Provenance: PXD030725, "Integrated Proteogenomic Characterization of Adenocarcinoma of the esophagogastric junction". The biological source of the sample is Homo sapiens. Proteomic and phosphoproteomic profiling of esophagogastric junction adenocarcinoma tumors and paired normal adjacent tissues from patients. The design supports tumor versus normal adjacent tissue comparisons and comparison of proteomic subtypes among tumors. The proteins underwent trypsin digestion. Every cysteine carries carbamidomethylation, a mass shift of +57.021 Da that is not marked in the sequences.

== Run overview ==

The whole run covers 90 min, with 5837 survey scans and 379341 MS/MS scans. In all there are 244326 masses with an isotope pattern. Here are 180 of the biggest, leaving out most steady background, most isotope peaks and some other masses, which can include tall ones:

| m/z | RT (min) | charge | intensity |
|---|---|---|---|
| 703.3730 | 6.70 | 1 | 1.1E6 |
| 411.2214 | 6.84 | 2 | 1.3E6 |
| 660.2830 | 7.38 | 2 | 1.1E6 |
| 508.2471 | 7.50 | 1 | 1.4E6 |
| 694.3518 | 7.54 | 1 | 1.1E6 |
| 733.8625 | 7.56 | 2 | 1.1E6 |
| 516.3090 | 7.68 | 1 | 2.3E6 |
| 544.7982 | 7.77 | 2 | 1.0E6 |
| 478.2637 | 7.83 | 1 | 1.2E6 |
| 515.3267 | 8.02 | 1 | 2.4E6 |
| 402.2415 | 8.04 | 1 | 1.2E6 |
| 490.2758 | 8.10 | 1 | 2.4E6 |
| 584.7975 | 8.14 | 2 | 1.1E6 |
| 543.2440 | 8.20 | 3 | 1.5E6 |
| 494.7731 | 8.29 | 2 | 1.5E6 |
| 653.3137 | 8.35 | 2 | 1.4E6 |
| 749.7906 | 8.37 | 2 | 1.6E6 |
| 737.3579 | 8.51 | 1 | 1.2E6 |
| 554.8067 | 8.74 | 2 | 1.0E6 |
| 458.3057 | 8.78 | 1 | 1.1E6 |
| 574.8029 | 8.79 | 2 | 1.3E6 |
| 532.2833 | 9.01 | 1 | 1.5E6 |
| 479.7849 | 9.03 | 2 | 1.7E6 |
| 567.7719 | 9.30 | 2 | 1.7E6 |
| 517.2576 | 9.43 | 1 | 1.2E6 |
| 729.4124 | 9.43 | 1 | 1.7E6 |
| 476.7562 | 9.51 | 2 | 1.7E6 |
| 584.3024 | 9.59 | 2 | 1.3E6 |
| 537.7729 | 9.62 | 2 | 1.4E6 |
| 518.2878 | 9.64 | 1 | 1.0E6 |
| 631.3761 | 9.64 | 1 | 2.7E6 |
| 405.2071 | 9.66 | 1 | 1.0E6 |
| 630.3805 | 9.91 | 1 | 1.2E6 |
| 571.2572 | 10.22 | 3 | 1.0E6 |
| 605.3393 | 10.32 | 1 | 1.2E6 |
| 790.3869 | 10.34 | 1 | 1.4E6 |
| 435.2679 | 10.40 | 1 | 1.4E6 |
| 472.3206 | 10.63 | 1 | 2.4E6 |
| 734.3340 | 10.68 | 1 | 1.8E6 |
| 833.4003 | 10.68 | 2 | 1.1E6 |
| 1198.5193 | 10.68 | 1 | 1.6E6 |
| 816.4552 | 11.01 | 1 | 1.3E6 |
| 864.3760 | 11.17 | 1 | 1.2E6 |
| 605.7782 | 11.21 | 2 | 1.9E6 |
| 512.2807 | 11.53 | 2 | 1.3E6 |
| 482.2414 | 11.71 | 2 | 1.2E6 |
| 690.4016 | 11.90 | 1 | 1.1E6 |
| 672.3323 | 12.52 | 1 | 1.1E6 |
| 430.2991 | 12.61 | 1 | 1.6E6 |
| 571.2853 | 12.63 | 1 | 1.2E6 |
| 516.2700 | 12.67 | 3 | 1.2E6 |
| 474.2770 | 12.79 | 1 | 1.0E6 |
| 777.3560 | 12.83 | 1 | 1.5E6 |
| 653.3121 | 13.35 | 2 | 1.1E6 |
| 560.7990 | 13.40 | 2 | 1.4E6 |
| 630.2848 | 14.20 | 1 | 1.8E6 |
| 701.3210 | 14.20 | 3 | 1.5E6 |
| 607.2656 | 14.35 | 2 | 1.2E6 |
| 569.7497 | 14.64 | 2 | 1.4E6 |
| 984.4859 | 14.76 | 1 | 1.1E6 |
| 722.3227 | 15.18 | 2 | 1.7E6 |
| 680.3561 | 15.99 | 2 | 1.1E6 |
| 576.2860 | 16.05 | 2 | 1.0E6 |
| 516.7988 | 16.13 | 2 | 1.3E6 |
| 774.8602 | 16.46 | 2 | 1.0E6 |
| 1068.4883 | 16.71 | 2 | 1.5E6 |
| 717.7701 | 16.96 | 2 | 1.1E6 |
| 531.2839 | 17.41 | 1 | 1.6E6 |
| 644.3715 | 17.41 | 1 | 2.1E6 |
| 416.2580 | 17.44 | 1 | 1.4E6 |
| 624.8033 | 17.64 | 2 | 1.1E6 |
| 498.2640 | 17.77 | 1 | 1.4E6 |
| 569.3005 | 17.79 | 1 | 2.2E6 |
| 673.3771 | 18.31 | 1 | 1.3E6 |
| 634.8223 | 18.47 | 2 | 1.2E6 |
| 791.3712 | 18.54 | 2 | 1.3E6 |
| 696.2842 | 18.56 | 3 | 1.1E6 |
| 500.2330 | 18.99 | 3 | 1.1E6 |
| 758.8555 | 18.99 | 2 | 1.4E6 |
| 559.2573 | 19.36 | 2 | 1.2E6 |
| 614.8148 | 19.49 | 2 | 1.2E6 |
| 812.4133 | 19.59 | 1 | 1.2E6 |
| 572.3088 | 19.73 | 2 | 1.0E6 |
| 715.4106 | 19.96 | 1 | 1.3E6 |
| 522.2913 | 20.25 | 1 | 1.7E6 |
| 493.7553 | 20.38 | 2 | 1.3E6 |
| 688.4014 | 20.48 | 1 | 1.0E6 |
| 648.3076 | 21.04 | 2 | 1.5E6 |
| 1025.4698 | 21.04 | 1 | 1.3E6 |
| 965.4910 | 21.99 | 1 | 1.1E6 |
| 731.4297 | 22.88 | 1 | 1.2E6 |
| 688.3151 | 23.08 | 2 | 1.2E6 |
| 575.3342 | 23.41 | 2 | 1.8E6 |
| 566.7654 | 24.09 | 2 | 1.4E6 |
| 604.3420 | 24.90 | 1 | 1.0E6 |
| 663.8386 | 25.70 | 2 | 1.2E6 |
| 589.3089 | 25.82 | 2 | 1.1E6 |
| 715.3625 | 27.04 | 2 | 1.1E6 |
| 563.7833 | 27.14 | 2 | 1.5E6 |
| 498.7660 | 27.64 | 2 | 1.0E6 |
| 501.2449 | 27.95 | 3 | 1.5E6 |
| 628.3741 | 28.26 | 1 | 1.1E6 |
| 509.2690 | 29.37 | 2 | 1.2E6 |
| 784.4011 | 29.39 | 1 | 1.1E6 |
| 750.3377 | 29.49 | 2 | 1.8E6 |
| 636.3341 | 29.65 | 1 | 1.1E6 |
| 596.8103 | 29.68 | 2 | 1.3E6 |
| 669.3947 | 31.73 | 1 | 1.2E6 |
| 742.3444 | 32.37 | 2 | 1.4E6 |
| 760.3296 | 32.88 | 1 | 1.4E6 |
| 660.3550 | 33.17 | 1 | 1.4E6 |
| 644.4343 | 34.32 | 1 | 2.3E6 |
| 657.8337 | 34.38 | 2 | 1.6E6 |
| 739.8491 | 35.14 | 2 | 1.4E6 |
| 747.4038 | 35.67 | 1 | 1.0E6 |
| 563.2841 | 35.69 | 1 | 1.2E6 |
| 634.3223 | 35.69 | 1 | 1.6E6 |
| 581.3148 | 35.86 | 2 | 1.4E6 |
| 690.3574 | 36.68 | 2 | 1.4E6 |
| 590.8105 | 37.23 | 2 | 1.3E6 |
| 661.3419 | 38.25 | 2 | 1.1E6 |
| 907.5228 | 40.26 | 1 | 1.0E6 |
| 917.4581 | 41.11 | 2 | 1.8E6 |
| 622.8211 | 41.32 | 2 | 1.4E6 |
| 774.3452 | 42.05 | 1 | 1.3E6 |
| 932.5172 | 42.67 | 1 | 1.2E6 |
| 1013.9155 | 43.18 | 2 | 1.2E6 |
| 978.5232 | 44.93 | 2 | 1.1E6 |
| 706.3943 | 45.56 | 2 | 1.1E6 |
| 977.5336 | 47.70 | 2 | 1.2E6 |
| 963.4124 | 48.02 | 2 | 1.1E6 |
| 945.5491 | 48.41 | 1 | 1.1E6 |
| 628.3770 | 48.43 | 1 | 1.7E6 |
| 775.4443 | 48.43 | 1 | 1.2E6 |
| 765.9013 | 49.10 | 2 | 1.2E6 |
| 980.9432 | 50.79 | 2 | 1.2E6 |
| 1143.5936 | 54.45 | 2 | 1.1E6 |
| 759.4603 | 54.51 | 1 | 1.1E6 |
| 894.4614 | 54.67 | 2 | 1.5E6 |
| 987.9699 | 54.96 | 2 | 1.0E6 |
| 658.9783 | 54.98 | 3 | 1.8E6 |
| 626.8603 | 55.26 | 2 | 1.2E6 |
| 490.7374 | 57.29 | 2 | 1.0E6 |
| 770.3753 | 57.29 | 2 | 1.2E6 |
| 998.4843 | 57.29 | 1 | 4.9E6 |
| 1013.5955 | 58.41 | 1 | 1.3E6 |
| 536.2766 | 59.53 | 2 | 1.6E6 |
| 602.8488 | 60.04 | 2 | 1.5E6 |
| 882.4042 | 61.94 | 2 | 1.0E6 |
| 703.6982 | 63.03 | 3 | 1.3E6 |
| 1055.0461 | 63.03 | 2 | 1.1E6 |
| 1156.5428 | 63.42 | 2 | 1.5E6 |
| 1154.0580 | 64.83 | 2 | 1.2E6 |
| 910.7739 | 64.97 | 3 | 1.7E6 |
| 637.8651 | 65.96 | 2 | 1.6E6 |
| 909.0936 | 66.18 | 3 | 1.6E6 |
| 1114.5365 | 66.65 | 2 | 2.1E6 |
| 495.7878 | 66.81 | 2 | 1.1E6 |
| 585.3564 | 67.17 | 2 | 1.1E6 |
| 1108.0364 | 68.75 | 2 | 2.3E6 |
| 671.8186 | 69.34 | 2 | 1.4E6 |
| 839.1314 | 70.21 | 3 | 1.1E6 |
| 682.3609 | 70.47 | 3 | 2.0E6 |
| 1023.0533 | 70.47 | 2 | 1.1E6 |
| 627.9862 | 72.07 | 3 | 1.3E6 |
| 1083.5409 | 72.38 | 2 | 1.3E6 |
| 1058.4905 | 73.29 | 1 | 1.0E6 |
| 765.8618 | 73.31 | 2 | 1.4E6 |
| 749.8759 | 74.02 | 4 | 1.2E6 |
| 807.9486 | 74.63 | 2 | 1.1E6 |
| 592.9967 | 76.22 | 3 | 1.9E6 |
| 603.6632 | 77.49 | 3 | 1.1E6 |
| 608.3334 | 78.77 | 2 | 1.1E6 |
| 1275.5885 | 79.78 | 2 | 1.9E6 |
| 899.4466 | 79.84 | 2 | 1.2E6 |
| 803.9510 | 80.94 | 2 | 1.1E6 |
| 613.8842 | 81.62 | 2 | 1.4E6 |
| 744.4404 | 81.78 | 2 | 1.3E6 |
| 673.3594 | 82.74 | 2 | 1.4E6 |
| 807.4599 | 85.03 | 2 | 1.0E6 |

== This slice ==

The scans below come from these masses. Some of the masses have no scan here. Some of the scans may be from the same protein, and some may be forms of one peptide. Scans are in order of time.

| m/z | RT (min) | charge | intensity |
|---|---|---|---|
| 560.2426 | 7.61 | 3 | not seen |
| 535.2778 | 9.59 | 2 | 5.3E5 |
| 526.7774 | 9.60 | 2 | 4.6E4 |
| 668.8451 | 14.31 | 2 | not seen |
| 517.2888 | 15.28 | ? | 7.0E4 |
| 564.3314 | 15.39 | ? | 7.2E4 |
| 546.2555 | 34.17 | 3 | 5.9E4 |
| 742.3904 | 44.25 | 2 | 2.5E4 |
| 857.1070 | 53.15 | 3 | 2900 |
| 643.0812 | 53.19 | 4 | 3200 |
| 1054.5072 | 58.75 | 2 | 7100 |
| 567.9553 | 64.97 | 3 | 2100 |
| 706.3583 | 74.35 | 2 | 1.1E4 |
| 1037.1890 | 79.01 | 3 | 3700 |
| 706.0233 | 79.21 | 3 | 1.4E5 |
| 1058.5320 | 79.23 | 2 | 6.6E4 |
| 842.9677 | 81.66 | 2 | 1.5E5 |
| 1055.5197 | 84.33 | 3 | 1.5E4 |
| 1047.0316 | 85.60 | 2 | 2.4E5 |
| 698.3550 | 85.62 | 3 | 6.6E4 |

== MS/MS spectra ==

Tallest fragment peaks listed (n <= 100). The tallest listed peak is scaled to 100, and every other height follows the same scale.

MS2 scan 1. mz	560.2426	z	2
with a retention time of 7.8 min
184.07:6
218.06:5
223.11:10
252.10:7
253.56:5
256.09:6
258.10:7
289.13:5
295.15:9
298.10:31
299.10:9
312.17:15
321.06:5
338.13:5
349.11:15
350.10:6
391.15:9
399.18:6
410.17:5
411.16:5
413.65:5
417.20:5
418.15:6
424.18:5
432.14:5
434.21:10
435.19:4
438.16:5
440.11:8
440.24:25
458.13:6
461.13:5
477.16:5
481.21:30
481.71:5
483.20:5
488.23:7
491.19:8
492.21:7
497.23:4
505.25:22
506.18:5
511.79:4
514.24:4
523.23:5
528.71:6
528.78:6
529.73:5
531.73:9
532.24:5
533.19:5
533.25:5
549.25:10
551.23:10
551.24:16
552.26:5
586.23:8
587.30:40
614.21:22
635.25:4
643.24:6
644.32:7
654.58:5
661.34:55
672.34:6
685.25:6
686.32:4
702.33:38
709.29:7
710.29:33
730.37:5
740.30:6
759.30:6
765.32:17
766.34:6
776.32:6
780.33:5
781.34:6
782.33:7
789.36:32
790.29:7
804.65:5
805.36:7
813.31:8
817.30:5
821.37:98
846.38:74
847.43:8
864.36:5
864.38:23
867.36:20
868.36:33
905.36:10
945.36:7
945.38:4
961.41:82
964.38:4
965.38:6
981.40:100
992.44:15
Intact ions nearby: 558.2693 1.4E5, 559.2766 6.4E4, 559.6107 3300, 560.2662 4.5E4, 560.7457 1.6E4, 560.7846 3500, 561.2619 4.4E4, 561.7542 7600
Ions assigned: 312.17 (y2+ +HR) | 440.24 (y3+ +Q) | 587.30 (y4+ +F) | 702.33 (y5+ +D) | 789.36 (y6+ +S) | 846.38 (y7+ +G) | 961.41 (y8+ +D) | 481.21 (y8++) | 531.73 (y9++ +T) | 418.15 (b5+) | 533.19 (b6+ +D) | 945.36 (b9+ +FQH) | 295.15 (y2-NH3+) | 523.23 (y9-NH3++) | 256.09 (b3-H2O+) | 790.29 (b8-H2O+) | 551.24 (prec-H2O++)
Candidate sequences:
#1 GTDGSDFQHR, probability 99%

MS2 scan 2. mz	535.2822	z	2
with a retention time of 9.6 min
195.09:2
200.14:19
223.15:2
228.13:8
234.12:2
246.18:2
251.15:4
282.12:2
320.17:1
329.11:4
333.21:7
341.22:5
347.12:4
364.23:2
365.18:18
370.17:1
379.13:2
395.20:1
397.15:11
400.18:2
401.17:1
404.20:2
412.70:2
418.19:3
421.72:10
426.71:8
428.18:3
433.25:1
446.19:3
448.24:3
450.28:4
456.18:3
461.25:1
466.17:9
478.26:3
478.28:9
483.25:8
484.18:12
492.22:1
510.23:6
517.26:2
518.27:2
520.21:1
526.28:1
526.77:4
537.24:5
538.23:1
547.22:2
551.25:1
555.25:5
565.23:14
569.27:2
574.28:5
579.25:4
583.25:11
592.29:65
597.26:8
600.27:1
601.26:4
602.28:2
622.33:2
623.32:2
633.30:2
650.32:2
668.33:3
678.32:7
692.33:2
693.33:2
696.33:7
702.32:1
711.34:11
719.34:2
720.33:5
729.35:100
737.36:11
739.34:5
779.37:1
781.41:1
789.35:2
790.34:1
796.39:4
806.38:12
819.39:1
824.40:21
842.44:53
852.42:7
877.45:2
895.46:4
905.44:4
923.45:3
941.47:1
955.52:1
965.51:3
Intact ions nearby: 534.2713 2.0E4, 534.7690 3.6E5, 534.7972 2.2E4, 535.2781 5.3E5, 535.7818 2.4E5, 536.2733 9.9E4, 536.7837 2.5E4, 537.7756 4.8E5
Ions assigned: 246.18 (y2+ +VK) | 333.21 (y3+ +S) | 448.24 (y4+ +D) | 592.29 (y6+ +GS) | 729.35 (y7+ +H) | 365.18 (y7++) | 842.44 (y8+ +I) | 421.72 (y8++) | 955.52 (y9+ +I) | 478.26 (y9++) | 228.13 (b2+ +NI) | 341.22 (b3+ +I) | 478.28 (b4+ +H) | 622.33 (b6+ +GS) | 737.36 (b7+ +D) | 824.40 (b8+ +S) | 923.45 (b9+ +V) | 517.26 (y5-H2O+) | 574.28 (y6-H2O+) | 711.34 (y7-H2O+) | 461.25 (b4-NH3+) | 518.27 (b5-NH3+) | 719.34 (b7-H2O+) | 720.33 (b7-NH3+) | 806.38 (b8-H2O+) | 905.44 (b9-H2O+) | 200.14 (a2+) | 450.28 (a4+) | 796.39 (a8+) | 895.46 (a9+) | 526.28 (prec-H2O++) | 526.77 (prec-NH3++) | 195.09 (internal HG) | 223.15 (internal IH-CO) | 251.15 (internal IH) | 282.12 (internal HGS) | 347.12 (internal GSDS) | 364.23 (internal IIH) | 395.20 (internal IHGS) | 397.15 (internal HGSD)
Candidate sequences:
#1 NIIHGSDSVK, probability 99%

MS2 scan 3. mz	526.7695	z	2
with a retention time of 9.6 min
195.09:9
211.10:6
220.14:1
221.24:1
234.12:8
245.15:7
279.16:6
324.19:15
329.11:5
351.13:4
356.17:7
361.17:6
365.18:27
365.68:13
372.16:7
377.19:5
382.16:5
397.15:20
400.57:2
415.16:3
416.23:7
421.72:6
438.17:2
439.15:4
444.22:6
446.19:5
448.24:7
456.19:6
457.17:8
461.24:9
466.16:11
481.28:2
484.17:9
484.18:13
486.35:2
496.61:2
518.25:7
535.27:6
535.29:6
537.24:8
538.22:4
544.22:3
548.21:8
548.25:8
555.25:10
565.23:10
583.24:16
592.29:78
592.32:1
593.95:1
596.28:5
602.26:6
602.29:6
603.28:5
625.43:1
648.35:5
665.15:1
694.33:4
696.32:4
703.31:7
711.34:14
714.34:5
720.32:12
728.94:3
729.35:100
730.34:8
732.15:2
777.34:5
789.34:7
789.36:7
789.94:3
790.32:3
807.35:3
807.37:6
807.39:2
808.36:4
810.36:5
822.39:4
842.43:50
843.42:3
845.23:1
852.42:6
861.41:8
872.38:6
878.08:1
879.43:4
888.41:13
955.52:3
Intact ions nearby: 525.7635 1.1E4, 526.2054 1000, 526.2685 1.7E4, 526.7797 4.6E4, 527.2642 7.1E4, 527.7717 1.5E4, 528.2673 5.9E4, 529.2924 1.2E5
Compared with scan 2, this peptide measures about 17.03 Da lighter. Recurring here: scan 2's y4+, y6+, y7+, y7++, y8+, y8++ and y9+. Shifted by that mass: scan 2's b2+ to 211.10, b3+ to 324.19, b4+ to 461.24, b7+ to 720.32, b8+ to 807.37.
Ions assigned: 448.24 (y4+) | 535.27 (y5+ +S) | 592.29 (y6+ +G) | 729.35 (y7+ +H) | 365.18 (y7++) | 842.43 (y8+ +I) | 421.72 (y8++) | 955.52 (y9+ +I) | 211.10 (b2+ +N[Ammonia-loss]I) | 324.19 (b3+ +I) | 461.24 (b4+ +H) | 720.32 (b7+ +GSD) | 807.37 (b8+ +S) | 711.34 (y7-H2O+) | 356.17 (y7-H2O++) | 444.22 (b4-NH3+) | 703.31 (b7-NH3+) | 789.36 (b8-H2O+) | 790.32 (b8-NH3+) | 888.41 (b9-H2O+) | 518.25 (prec-NH3++) | 195.09 (internal HG) | 397.15 (internal HGSD)
Candidate sequences:
#1 N[Ammonia-loss]IIHGSDSVK, probability 90%

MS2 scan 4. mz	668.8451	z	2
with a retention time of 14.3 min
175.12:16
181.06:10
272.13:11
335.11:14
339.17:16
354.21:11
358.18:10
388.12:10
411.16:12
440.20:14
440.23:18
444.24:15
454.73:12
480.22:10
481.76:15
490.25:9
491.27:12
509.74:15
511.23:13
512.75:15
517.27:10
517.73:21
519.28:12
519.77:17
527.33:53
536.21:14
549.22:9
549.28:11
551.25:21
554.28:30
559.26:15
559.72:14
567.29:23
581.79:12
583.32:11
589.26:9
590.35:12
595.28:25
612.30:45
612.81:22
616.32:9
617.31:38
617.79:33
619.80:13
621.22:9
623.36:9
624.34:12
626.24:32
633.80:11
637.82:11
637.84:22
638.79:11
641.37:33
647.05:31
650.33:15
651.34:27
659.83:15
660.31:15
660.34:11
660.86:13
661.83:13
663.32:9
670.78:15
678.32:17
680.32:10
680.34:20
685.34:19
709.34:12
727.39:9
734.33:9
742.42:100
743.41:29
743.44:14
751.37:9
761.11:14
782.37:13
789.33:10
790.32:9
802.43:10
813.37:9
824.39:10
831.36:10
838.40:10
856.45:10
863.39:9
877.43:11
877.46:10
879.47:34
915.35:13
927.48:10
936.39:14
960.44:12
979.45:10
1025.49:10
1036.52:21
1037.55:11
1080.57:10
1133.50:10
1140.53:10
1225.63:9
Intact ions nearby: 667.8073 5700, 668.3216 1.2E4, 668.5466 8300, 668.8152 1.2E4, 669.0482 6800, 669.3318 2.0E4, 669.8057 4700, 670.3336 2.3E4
Ions assigned: 527.33 (y5+) | 641.37 (y6+ +N) | 742.42 (y7+ +T) | 879.47 (y8+ +H) | 440.23 (y8++) | 1037.55 (y10+ +GT) | 519.28 (y10++) | 612.30 (y12++ +AD) | 595.28 (b6+) | 581.79 (b12++) | 624.34 (y6-NH3+) | 481.76 (y9-H2O++) | 339.17 (b4-H2O+) | 440.20 (b5-H2O+) | 678.32 (b7-H2O+) | 960.44 (b10-H2O+) | 567.29 (a6+) | 659.83 (prec-H2O++) | 660.34 (prec-NH3++) | 411.16 (internal DGTH)
Candidate sequences:
#1 IADGTHTNPAALR, probability 99%

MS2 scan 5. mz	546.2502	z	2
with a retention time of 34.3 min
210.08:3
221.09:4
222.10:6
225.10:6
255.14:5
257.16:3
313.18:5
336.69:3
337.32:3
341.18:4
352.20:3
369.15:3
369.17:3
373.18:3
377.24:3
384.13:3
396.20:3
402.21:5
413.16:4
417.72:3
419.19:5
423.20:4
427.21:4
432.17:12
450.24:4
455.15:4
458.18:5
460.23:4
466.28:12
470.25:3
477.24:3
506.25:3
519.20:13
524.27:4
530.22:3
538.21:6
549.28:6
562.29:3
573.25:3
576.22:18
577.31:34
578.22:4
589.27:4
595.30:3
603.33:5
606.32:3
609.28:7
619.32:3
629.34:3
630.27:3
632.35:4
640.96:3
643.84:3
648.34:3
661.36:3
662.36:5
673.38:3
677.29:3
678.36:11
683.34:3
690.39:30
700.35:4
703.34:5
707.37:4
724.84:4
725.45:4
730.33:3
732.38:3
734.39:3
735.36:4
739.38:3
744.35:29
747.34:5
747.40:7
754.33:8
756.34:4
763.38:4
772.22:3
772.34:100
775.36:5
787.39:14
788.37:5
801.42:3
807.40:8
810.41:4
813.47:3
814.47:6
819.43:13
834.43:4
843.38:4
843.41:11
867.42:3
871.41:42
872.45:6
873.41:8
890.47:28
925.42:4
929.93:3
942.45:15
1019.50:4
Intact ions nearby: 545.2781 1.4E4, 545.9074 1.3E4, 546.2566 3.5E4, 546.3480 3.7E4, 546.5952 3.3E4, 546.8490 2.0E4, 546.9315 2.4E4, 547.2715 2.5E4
Ions assigned: 221.09 (y2+ +AM) | 432.17 (b3+ +YMH) | 519.20 (b4+ +S) | 576.22 (b5+ +G) | 772.34 (b7+ +PV) | 871.41 (b8+ +V) | 942.45 (b9+ +A) | 754.33 (b7-H2O+) | 744.35 (a7+) | 843.41 (a8+) | 341.18 (internal SGPV) | 413.16 (internal MHSG)
Candidate sequences:
#1 YMHSGPVVAM, probability 99%

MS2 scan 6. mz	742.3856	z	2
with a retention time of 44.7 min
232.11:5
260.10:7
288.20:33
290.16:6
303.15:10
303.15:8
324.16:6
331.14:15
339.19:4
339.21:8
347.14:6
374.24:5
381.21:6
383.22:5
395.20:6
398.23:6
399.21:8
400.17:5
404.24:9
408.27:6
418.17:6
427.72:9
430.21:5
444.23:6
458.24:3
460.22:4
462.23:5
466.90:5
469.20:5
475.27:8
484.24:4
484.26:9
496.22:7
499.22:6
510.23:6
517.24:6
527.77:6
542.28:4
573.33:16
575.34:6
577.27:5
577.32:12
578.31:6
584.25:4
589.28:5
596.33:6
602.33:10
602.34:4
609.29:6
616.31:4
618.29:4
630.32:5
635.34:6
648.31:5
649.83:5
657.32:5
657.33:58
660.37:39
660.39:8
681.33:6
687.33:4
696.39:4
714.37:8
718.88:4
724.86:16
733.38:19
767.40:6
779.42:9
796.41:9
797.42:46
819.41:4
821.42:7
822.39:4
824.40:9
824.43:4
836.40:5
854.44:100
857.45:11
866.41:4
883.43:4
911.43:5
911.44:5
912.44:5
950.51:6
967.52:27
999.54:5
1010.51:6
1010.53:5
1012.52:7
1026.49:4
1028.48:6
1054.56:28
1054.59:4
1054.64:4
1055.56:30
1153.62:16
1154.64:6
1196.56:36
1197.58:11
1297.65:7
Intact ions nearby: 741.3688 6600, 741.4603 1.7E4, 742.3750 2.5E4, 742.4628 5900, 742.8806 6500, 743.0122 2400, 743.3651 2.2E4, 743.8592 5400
Ions assigned: 288.20 (y2+ +LR) | 573.33 (y5+ +VAD) | 660.37 (y6+ +S) | 797.42 (y7+ +H) | 854.44 (y8+ +G) | 427.72 (y8++) | 967.52 (y9+ +L) | 484.26 (y9++) | 1054.56 (y10+ +S) | 527.77 (y10++) | 1153.62 (y11+ +V) | 577.32 (y11++) | 657.33 (y12++ +C) | 331.14 (b3+ +GIC) | 430.21 (b4+ +V) | 517.24 (b5+ +S) | 630.32 (b6+ +L) | 824.40 (b8+ +GH) | 911.44 (b9+ +S) | 1010.51 (b10+ +V) | 1196.56 (b12+ +AD) | 779.42 (y7-H2O+) | 950.51 (y9-NH3+) | 475.27 (y9-H2O++) | 648.31 (y12-H2O++) | 499.22 (b5-H2O+) | 303.15 (a3+) | 602.33 (a6+) | 796.41 (a8+) | 733.38 (prec-H2O++) | 324.16 (internal HSV) | 395.20 (internal SLGH) | 460.22 (internal ICVS) | 912.44 (b9+ 13C) | 1055.56 (y10+ 13C)
Candidate sequences:
#1 GICVSLGHSVADLR, probability 99%

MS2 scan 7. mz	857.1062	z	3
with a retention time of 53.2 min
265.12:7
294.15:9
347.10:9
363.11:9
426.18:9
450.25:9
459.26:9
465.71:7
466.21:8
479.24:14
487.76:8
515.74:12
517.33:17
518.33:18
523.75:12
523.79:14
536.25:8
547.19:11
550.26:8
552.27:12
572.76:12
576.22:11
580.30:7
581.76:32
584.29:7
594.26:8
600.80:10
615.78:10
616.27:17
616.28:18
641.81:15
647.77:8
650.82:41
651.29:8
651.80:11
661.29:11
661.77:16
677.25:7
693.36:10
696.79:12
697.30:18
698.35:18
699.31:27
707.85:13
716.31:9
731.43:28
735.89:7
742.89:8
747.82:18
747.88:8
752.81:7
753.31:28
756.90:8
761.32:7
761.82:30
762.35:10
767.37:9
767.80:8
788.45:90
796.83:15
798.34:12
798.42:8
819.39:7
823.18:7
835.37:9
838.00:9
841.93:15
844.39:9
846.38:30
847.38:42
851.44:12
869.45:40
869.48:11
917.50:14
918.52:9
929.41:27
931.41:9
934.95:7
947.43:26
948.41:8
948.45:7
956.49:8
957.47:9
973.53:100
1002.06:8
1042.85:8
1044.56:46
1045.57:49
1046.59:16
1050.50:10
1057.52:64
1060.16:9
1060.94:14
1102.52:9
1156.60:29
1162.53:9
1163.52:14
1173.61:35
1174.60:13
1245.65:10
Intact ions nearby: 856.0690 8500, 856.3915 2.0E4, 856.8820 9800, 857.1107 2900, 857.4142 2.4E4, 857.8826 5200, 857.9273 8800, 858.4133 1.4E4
Ions assigned: 869.45 (y7+) | 956.49 (y8+ +S) | 1057.52 (y9+ +T) | 1156.60 (y10+ +V) | 1102.52 (b10+) | 650.82 (b12++ +PT) | 756.90 (b14++ +LV) | 641.81 (b12-H2O++) | 698.35 (b13-H2O++) | 747.88 (b14-H2O++) | 798.42 (b15-H2O++) | 841.93 (b16-H2O++) | 851.44 (prec-NH3+++)
Candidate sequences:
#1 ILSHGVTSFCPTLVTSPPEVYHK, probability 90%
Another precursor seems to contribute: AHEPTYFTVDCAEAGQGDVSIGIK (3+, m/z 855.73): 517.33 (y5+) | 536.25 (b5+) | 699.31 (b6+) | 788.45 (y8+) | 846.38 (b7+) | 947.43 (b8+) | 973.53 (y10+) | 1044.56 (y11+) | 1173.61 (y12+)

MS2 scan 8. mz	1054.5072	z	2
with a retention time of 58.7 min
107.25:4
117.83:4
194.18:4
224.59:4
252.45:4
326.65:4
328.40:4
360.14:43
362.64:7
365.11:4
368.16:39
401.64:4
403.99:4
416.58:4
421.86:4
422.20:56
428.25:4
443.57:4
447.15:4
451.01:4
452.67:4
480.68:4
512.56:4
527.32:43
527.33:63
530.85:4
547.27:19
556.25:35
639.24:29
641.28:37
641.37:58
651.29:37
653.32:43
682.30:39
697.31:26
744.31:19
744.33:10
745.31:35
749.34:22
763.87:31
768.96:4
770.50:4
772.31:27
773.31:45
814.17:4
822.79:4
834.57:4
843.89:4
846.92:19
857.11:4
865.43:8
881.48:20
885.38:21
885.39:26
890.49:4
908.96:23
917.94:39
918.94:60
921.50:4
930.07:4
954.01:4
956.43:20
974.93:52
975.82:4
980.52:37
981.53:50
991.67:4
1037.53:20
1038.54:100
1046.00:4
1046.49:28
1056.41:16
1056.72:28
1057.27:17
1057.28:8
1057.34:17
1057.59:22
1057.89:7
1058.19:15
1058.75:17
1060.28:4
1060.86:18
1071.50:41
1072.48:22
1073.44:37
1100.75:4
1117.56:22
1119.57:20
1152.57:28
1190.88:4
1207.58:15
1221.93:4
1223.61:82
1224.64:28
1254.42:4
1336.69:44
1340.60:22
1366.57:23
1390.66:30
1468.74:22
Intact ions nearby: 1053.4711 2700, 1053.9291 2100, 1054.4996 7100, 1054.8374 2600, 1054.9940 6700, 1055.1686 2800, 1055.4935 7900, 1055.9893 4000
Compared with scan 4, the neutral mass is about 771.32 Da heavier. Recurring here: scan 4's y5+, y6+ and y10+. Moved by the same mass: scan 4's b6+ to 1366.57 (b12+ here).
Ions assigned: 527.33 (y5+) | 641.37 (y6+ +N) | 980.52 (y9+ +THT) | 1037.53 (y10+ +G) | 1152.57 (y11+ +D) | 1223.61 (y12+ +A) | 1336.69 (y13+ +I) | 917.94 (y17++) | 641.28 (b5+) | 772.31 (b6+ +M) | 885.39 (b7+ +I) | 956.43 (b8+ +A) | 1366.57 (b12+) | 744.31 (a6+) | 1046.00 (prec-NH3++) | 368.16 (internal FYG)
Candidate sequences:
#1 CIFYGMIADGTHTNPAALR, probability 99%

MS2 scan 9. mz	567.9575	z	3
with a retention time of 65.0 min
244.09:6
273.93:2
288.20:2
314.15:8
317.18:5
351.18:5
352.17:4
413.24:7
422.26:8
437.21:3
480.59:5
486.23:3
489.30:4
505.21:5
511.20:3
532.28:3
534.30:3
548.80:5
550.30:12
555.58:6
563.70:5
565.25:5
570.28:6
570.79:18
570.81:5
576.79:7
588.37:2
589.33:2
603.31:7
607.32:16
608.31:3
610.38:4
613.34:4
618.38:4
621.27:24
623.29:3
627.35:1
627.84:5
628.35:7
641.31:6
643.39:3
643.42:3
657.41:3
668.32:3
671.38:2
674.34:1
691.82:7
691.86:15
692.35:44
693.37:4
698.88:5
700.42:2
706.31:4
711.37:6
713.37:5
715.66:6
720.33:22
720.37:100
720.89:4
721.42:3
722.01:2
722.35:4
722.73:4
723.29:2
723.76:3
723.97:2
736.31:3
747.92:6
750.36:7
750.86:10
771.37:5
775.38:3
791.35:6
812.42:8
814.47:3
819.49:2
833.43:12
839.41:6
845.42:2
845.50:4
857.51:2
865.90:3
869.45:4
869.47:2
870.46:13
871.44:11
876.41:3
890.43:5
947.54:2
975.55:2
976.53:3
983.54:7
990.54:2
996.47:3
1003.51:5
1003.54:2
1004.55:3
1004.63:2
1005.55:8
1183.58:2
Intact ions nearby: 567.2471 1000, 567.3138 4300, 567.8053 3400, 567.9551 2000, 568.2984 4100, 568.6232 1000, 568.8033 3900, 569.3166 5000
Ions assigned: 812.42 (y7+) | 869.45 (y8+ +G) | 621.27 (b8+) | 720.33 (b9+ +V) | 833.43 (b10+ +L) | 1003.54 (b12+ +GL) | 570.79 (b13++ +H) | 627.35 (b14++ +L) | 691.86 (b15++ +E) | 720.37 (b16++ +G) | 693.37 (y14-H2O++) | 711.37 (b16-H2O++) | 692.35 (a9+) | 437.21 (internal HLEG)
Candidate sequences:
#1 SGGPHGAGVLGLHLEGPF, probability 99%

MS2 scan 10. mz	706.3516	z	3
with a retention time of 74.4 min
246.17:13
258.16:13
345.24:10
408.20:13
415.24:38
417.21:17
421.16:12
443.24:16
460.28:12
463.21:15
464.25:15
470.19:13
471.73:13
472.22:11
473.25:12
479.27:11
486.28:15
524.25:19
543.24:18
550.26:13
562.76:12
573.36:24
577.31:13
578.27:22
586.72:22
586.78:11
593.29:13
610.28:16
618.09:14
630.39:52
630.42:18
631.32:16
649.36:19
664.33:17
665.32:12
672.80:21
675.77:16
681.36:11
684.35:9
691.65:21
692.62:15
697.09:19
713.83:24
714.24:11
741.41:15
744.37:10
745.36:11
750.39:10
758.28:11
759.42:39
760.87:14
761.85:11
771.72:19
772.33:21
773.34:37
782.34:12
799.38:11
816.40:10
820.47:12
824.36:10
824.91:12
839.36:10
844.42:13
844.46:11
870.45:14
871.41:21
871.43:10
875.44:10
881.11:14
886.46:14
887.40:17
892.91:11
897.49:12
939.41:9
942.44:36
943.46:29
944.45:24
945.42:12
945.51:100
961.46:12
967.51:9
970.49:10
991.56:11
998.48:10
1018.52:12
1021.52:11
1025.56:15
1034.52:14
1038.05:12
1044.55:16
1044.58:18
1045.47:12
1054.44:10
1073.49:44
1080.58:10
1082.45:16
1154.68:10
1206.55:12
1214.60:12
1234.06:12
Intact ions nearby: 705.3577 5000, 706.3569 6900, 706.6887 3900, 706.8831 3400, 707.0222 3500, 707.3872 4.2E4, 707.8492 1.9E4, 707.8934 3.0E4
Compared with scan 5, the neutral mass is about 1025.55 Da heavier. Shared peaks include scan 5's b7+, b8+ and b9+.
Ions assigned: 345.24 (y3+ +VVK) | 460.28 (y4+ +N[Deamidated]) | 573.36 (y5+ +L) | 630.39 (y6+ +G) | 759.42 (y7+ +E) | 945.51 (y8+ +W) | 473.25 (y8++) | 1044.58 (y9+ +V) | 772.33 (b7+) | 871.41 (b8+ +V) | 942.44 (b9+ +A) | 471.73 (b9++) | 1073.49 (b10+ +M) | 586.78 (b11++ +V) | 741.41 (y7-H2O+) | 464.25 (y8-H2O++)
Candidate sequences:
#1 YMHSGPVVAMVWEGLN[Deamidated]VVK, probability 95%

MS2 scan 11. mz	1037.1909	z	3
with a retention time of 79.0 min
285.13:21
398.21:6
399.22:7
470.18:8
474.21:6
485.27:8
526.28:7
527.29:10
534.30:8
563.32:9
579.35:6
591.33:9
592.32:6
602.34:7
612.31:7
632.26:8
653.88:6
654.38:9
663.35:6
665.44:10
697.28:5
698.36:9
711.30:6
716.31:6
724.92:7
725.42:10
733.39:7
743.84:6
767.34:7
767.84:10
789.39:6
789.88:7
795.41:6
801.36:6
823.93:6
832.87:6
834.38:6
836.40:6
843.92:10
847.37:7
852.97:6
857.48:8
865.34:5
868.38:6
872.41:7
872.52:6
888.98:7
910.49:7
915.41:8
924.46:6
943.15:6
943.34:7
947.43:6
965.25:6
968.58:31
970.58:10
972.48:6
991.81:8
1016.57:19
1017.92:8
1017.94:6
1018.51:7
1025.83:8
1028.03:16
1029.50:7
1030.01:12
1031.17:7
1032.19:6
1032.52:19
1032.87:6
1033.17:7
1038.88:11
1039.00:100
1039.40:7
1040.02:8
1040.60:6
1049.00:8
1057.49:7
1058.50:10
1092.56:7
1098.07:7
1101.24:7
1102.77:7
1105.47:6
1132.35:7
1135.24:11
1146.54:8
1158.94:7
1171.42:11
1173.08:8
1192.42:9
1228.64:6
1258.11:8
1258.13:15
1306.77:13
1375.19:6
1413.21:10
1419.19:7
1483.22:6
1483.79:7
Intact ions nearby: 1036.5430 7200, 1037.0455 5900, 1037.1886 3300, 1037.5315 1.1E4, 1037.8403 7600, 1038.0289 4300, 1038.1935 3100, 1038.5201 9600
Ions assigned: 968.58 (y9+) | 1098.07 (y21++) | 1413.21 (y27++) | 285.13 (b2+ +HF) | 526.28 (b4+ +LQ) | 698.36 (b6+ +AT) | 915.41 (b8+ +GC) | 767.34 (b14++) | 1146.54 (b22-H2O++) | 1031.17 (prec-H2O+++) | 767.84 (b14++ 13C)
Candidate sequences:
#1 HFLQATGCSMESALEAASLHPAQLLGLEK, probability 60%

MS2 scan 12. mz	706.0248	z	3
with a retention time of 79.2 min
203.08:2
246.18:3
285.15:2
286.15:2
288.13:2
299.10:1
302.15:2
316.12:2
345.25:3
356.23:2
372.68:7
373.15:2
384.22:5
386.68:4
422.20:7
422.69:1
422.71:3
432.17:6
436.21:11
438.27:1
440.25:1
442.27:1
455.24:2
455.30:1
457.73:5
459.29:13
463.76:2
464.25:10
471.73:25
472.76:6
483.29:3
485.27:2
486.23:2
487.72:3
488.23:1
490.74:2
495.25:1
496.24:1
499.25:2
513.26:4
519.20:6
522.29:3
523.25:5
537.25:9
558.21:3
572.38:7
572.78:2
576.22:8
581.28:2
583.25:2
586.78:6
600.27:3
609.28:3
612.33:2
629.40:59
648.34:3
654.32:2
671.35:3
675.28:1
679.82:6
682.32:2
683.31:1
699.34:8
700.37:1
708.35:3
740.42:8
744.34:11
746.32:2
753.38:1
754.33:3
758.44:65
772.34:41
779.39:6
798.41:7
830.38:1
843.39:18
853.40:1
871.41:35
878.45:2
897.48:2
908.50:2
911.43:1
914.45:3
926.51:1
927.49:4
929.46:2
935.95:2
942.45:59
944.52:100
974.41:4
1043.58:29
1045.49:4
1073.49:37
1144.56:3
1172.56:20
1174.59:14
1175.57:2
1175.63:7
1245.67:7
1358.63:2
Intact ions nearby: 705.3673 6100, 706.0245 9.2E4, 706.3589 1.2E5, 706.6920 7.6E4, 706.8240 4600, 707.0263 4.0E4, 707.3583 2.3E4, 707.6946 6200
Compared with scan 10, this peptide measures about 0.98 Da lighter. The peaks in common include that scan's b7+, b8+, b9+, b9++, b10+, b11++ and y3+. Moved by the same mass: that scan's y4+ to 459.29, y5+ to 572.38, y6+ to 629.40, y7+ to 758.44, y8+ to 944.52.
Ions assigned: 246.18 (y2+ +VK) | 345.25 (y3+ +V) | 459.29 (y4+ +N) | 572.38 (y5+ +L) | 629.40 (y6+ +G) | 758.44 (y7+ +E) | 944.52 (y8+ +W) | 472.76 (y8++) | 1043.58 (y9+ +V) | 522.29 (y9++) | 1245.67 (y11+ +AM) | 432.17 (b3+ +YMH) | 519.20 (b4+ +S) | 576.22 (b5+ +G) | 772.34 (b7+ +PV) | 386.68 (b7++) | 871.41 (b8+ +V) | 436.21 (b8++) | 942.45 (b9+ +A) | 471.73 (b9++) | 1073.49 (b10+ +M) | 537.25 (b10++) | 1172.56 (b11+ +V) | 586.78 (b11++) | 1358.63 (b12+ +W) | 679.82 (b12++) | 744.34 (b13++ +E) | 935.95 (b17++) | 442.27 (y4-NH3+) | 740.42 (y7-H2O+) | 926.51 (y8-H2O+) | 927.49 (y8-NH3+) | 463.76 (y8-H2O++) | 464.25 (y8-NH3++) | 558.21 (b5-H2O+) | 754.33 (b7-H2O+) | 853.40 (b8-H2O+) | 914.45 (a9+) | 1045.49 (a10+) | 1144.56 (a11+) | 203.08 (internal AM) | 285.15 (internal GLN) | 288.13 (internal WE-CO) | 316.12 (internal WE) | 373.15 (internal WEG) | 384.22 (internal GLNV) | 486.23 (internal WEGL) | 488.23 (internal AMVW)
Candidate sequences:
#1 YMHSGPVVAMVWEGLNVVK, probability 99%

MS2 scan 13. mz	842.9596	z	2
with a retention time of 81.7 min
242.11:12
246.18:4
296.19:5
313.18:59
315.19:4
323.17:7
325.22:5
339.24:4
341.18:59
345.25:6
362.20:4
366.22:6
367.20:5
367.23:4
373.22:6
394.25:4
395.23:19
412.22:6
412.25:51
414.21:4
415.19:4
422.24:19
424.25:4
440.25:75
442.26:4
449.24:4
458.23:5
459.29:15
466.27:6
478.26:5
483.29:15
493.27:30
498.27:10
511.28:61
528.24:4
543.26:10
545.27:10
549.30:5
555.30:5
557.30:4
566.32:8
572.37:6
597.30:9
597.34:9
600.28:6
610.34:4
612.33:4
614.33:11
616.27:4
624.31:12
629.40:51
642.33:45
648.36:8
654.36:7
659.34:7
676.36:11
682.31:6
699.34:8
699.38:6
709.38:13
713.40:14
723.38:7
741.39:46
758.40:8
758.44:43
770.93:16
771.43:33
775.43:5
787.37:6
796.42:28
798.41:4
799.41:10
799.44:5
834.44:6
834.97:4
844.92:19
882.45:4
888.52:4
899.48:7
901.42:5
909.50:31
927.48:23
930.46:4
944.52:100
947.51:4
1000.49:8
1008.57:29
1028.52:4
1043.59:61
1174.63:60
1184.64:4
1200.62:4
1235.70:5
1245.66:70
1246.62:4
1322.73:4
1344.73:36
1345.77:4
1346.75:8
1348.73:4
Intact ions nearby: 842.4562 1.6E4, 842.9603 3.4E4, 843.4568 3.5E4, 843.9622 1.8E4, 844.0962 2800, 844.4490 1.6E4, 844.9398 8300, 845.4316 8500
Compared with scan 12, this peptide measures about 431.15 Da lighter. The peaks in common include scan 12's y3+, y4+, y5+, y6+, y7+, y8+, y9+ and y11+. Moved by the same mass: that scan's b10+ to 642.33 (b7+ here), b11+ to 741.39 (b8+ here), b12+ to 927.48 (b9+ here).
Ions assigned: 246.18 (y2+ +VK) | 345.25 (y3+ +V) | 459.29 (y4+ +N) | 572.37 (y5+ +L) | 629.40 (y6+ +G) | 758.44 (y7+ +E) | 944.52 (y8+ +W) | 1043.59 (y9+ +V) | 1174.63 (y10+ +M) | 1245.66 (y11+ +A) | 1344.73 (y12+ +V) | 770.93 (y14++ +PV) | 799.44 (y15++ +G) | 242.11 (b3+ +SGP) | 341.18 (b4+ +V) | 440.25 (b5+ +V) | 511.28 (b6+ +A) | 642.33 (b7+ +M) | 741.39 (b8+ +V) | 927.48 (b9+ +W) | 442.26 (y4-NH3+) | 614.33 (y11-H2O++) | 713.40 (y13-H2O++) | 323.17 (b4-H2O+) | 422.24 (b5-H2O+) | 493.27 (b6-H2O+) | 624.31 (b7-H2O+) | 723.38 (b8-H2O+) | 313.18 (a4+) | 412.25 (a5+) | 483.29 (a6+) | 899.48 (a9+) | 834.44 (prec-NH3++) | 367.23 (internal PVVA) | 415.19 (internal VWE) | 498.27 (internal PVVAM) | 597.34 (internal PVVAMV)
Candidate sequences:
#1 SGPVVAMVWEGLNVVK, probability 99%

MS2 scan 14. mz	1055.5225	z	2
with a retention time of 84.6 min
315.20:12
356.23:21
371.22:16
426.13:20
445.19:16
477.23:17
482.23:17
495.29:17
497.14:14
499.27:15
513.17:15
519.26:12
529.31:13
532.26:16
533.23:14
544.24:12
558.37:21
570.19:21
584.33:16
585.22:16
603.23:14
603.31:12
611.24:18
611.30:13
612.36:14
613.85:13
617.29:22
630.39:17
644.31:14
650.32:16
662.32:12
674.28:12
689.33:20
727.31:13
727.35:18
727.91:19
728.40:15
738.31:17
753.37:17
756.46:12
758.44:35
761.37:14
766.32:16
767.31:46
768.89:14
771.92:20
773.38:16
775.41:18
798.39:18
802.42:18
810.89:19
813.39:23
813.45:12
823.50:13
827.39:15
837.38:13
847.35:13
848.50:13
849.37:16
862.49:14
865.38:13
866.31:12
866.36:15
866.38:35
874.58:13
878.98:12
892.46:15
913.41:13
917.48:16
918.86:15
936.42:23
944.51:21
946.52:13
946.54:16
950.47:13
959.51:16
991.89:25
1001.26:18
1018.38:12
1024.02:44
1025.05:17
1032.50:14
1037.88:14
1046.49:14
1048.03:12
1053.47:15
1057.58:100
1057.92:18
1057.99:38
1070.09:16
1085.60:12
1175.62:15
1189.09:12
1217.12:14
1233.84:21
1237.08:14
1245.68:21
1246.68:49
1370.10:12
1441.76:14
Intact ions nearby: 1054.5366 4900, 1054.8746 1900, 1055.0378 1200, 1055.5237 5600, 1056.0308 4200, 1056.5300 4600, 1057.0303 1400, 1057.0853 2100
Ions assigned: 758.44 (y7+) | 944.51 (y8+ +W) | 1245.68 (y11+ +AMV) | 426.13 (b3+ +YM[Oxidation]N[Deamidated]) | 513.17 (b4+ +S) | 570.19 (b5+ +G) | 766.32 (b7+ +PV) | 865.38 (b8+ +V) | 936.42 (b9+ +A) | 612.36 (y6-NH3+) | 847.35 (b8-H2O+) | 738.31 (a7+) | 837.38 (a8+)
Candidate sequences:
#1 YM[Oxidation]N[Deamidated]SGPVVAMVWEGLNVVK, probability 40%

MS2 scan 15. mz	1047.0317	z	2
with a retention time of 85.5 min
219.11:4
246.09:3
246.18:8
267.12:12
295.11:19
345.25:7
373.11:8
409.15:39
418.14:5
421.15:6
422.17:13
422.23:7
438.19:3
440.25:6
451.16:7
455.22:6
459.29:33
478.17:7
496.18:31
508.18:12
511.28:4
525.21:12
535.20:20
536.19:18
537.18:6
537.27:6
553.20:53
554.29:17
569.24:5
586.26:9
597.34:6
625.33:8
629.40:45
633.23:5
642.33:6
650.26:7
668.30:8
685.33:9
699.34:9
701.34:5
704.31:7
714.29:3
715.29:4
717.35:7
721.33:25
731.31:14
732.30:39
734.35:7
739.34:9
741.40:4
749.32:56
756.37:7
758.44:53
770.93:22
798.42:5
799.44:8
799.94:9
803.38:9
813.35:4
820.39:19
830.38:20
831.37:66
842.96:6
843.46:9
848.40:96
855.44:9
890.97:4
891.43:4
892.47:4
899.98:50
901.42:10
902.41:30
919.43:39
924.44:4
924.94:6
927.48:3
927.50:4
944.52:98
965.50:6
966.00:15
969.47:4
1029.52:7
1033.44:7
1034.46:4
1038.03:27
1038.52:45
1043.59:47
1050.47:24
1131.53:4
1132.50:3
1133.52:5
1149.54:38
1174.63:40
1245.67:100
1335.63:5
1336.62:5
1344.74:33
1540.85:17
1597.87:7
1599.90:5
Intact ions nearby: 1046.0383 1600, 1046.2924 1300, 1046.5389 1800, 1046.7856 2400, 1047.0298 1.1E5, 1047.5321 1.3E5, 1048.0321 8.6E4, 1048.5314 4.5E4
Relative to scan 13, the neutral mass is about 408.14 Da heavier. Shared peaks include that scan's y7+, y8+, y9+, y10+, y11+, y12+, y14++ and y15++. Moved by the same mass: scan 13's b3+ to 650.26 (b6+ here), b4+ to 749.32 (b7+ here), b5+ to 848.40 (b8+ here), b6+ to 919.43 (b9+ here), b7+ to 1050.47 (b10+ here).
Ions assigned: 246.18 (y2+ +VK) | 345.25 (y3+ +V) | 459.29 (y4+ +N) | 629.40 (y6+ +GL) | 758.44 (y7+ +E) | 944.52 (y8+ +W) | 1043.59 (y9+ +V) | 1174.63 (y10+ +M) | 1245.67 (y11+ +A) | 1344.74 (y12+ +V) | 1540.85 (y14+ +PV) | 770.93 (y14++) | 1597.87 (y15+ +G) | 799.44 (y15++) | 842.96 (y16++ +S) | 899.98 (y17++ +N) | 965.50 (y18++ +M) | 295.11 (b2+ +YM) | 409.15 (b3+ +N) | 496.18 (b4+ +S) | 553.20 (b5+ +G) | 650.26 (b6+ +P) | 749.32 (b7+ +V) | 848.40 (b8+ +V) | 919.43 (b9+ +A) | 1050.47 (b10+ +M) | 1149.54 (b11+ +V) | 1335.63 (b12+ +W) | 927.50 (y8-NH3+) | 890.97 (y17-H2O++) | 478.17 (b4-H2O+) | 535.20 (b5-H2O+) | 536.19 (b5-NH3+) | 633.23 (b6-NH3+) | 731.31 (b7-H2O+) | 732.30 (b7-NH3+) | 830.38 (b8-H2O+) | 831.37 (b8-NH3+) | 901.42 (b9-H2O+) | 902.41 (b9-NH3+) | 1033.44 (b10-NH3+) | 1131.53 (b11-H2O+) | 1132.50 (b11-NH3+) | 267.12 (a2+) | 525.21 (a5+) | 721.33 (a7+) | 820.39 (a8+) | 891.43 (a9+) | 1038.03 (prec-H2O++) | 1038.52 (prec-NH3++) | 246.09 (internal MN) | 597.34 (internal PVVAMV) | 799.94 (y15++ 13C) | 843.46 (y16++ 13C) | 1336.62 (b12+ 13C)
Candidate sequences:
#1 YMNSGPVVAMVWEGLNVVK, probability 99%

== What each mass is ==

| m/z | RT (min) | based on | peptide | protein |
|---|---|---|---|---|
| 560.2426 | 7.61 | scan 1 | GTDGSDFQHR | JAGN1 |
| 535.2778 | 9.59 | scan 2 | NIIHGSDSVK | NME2 (or a close relative) |
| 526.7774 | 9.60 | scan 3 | N[Ammonia-loss]IIHGSDSVK | NME2 (or a close relative) |
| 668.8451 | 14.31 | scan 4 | IADGTHTNPAALR | AMDHD2 |
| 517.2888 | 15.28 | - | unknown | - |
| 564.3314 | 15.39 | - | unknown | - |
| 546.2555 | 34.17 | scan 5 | YMHSGPVVAM | a variant or close relative of NME2 |
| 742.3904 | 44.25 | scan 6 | GICVSLGHSVADLR | AMDHD2 |
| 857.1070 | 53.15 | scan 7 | ILSHGVTSFCPTLVTSPPEVYHK | AMDHD2 |
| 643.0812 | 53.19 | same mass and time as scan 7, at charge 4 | ILSHGVTSFCPTLVTSPPEVYHK | AMDHD2 |
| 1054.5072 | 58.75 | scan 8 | CIFYGMIADGTHTNPAALR | AMDHD2 |
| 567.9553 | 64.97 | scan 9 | SGGPHGAGVLGLHLEGPF | AMDHD2 |
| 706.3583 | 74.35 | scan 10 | YMHSGPVVAMVWEGLN[Deamidated]VVK | a variant or close relative of NME2 |
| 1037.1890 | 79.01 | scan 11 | HFLQATGCSMESALEAASLHPAQLLGLEK (uncertain) | AMDHD2, if the peptide is right |
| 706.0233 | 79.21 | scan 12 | YMHSGPVVAMVWEGLNVVK | a variant or close relative of NME2 |
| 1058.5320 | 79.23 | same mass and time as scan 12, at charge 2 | YMHSGPVVAMVWEGLNVVK | a variant or close relative of NME2 |
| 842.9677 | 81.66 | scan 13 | SGPVVAMVWEGLNVVK | NME2 (or a close relative) |
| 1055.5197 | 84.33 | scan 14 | YM[Oxidation]N[Deamidated]SGPVVAMVWEGLNVVK (only a guess) | NME2 (or a close relative), if the peptide is right |
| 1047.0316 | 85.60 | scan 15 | YMNSGPVVAMVWEGLNVVK | NME2 (or a close relative) |
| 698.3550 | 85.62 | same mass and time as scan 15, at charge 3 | YMNSGPVVAMVWEGLNVVK | NME2 (or a close relative) |

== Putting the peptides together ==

- Scans 2, 3, 5, 10, 12, 13 and 15: 5 peptides of Nucleoside diphosphate kinase B (NME2, P22392) or of its close relatives. Scan 14 may belong here too.
- Scans 4, 6, 7, 8 and 9: 5 peptides of N-acetylglucosamine-6-phosphate deacetylase (AMDHD2, Q9Y303). These scans cover residues 98-120, 129-146, 204-217 and 261-279 of its 409 residues. Scan 11 may belong here too.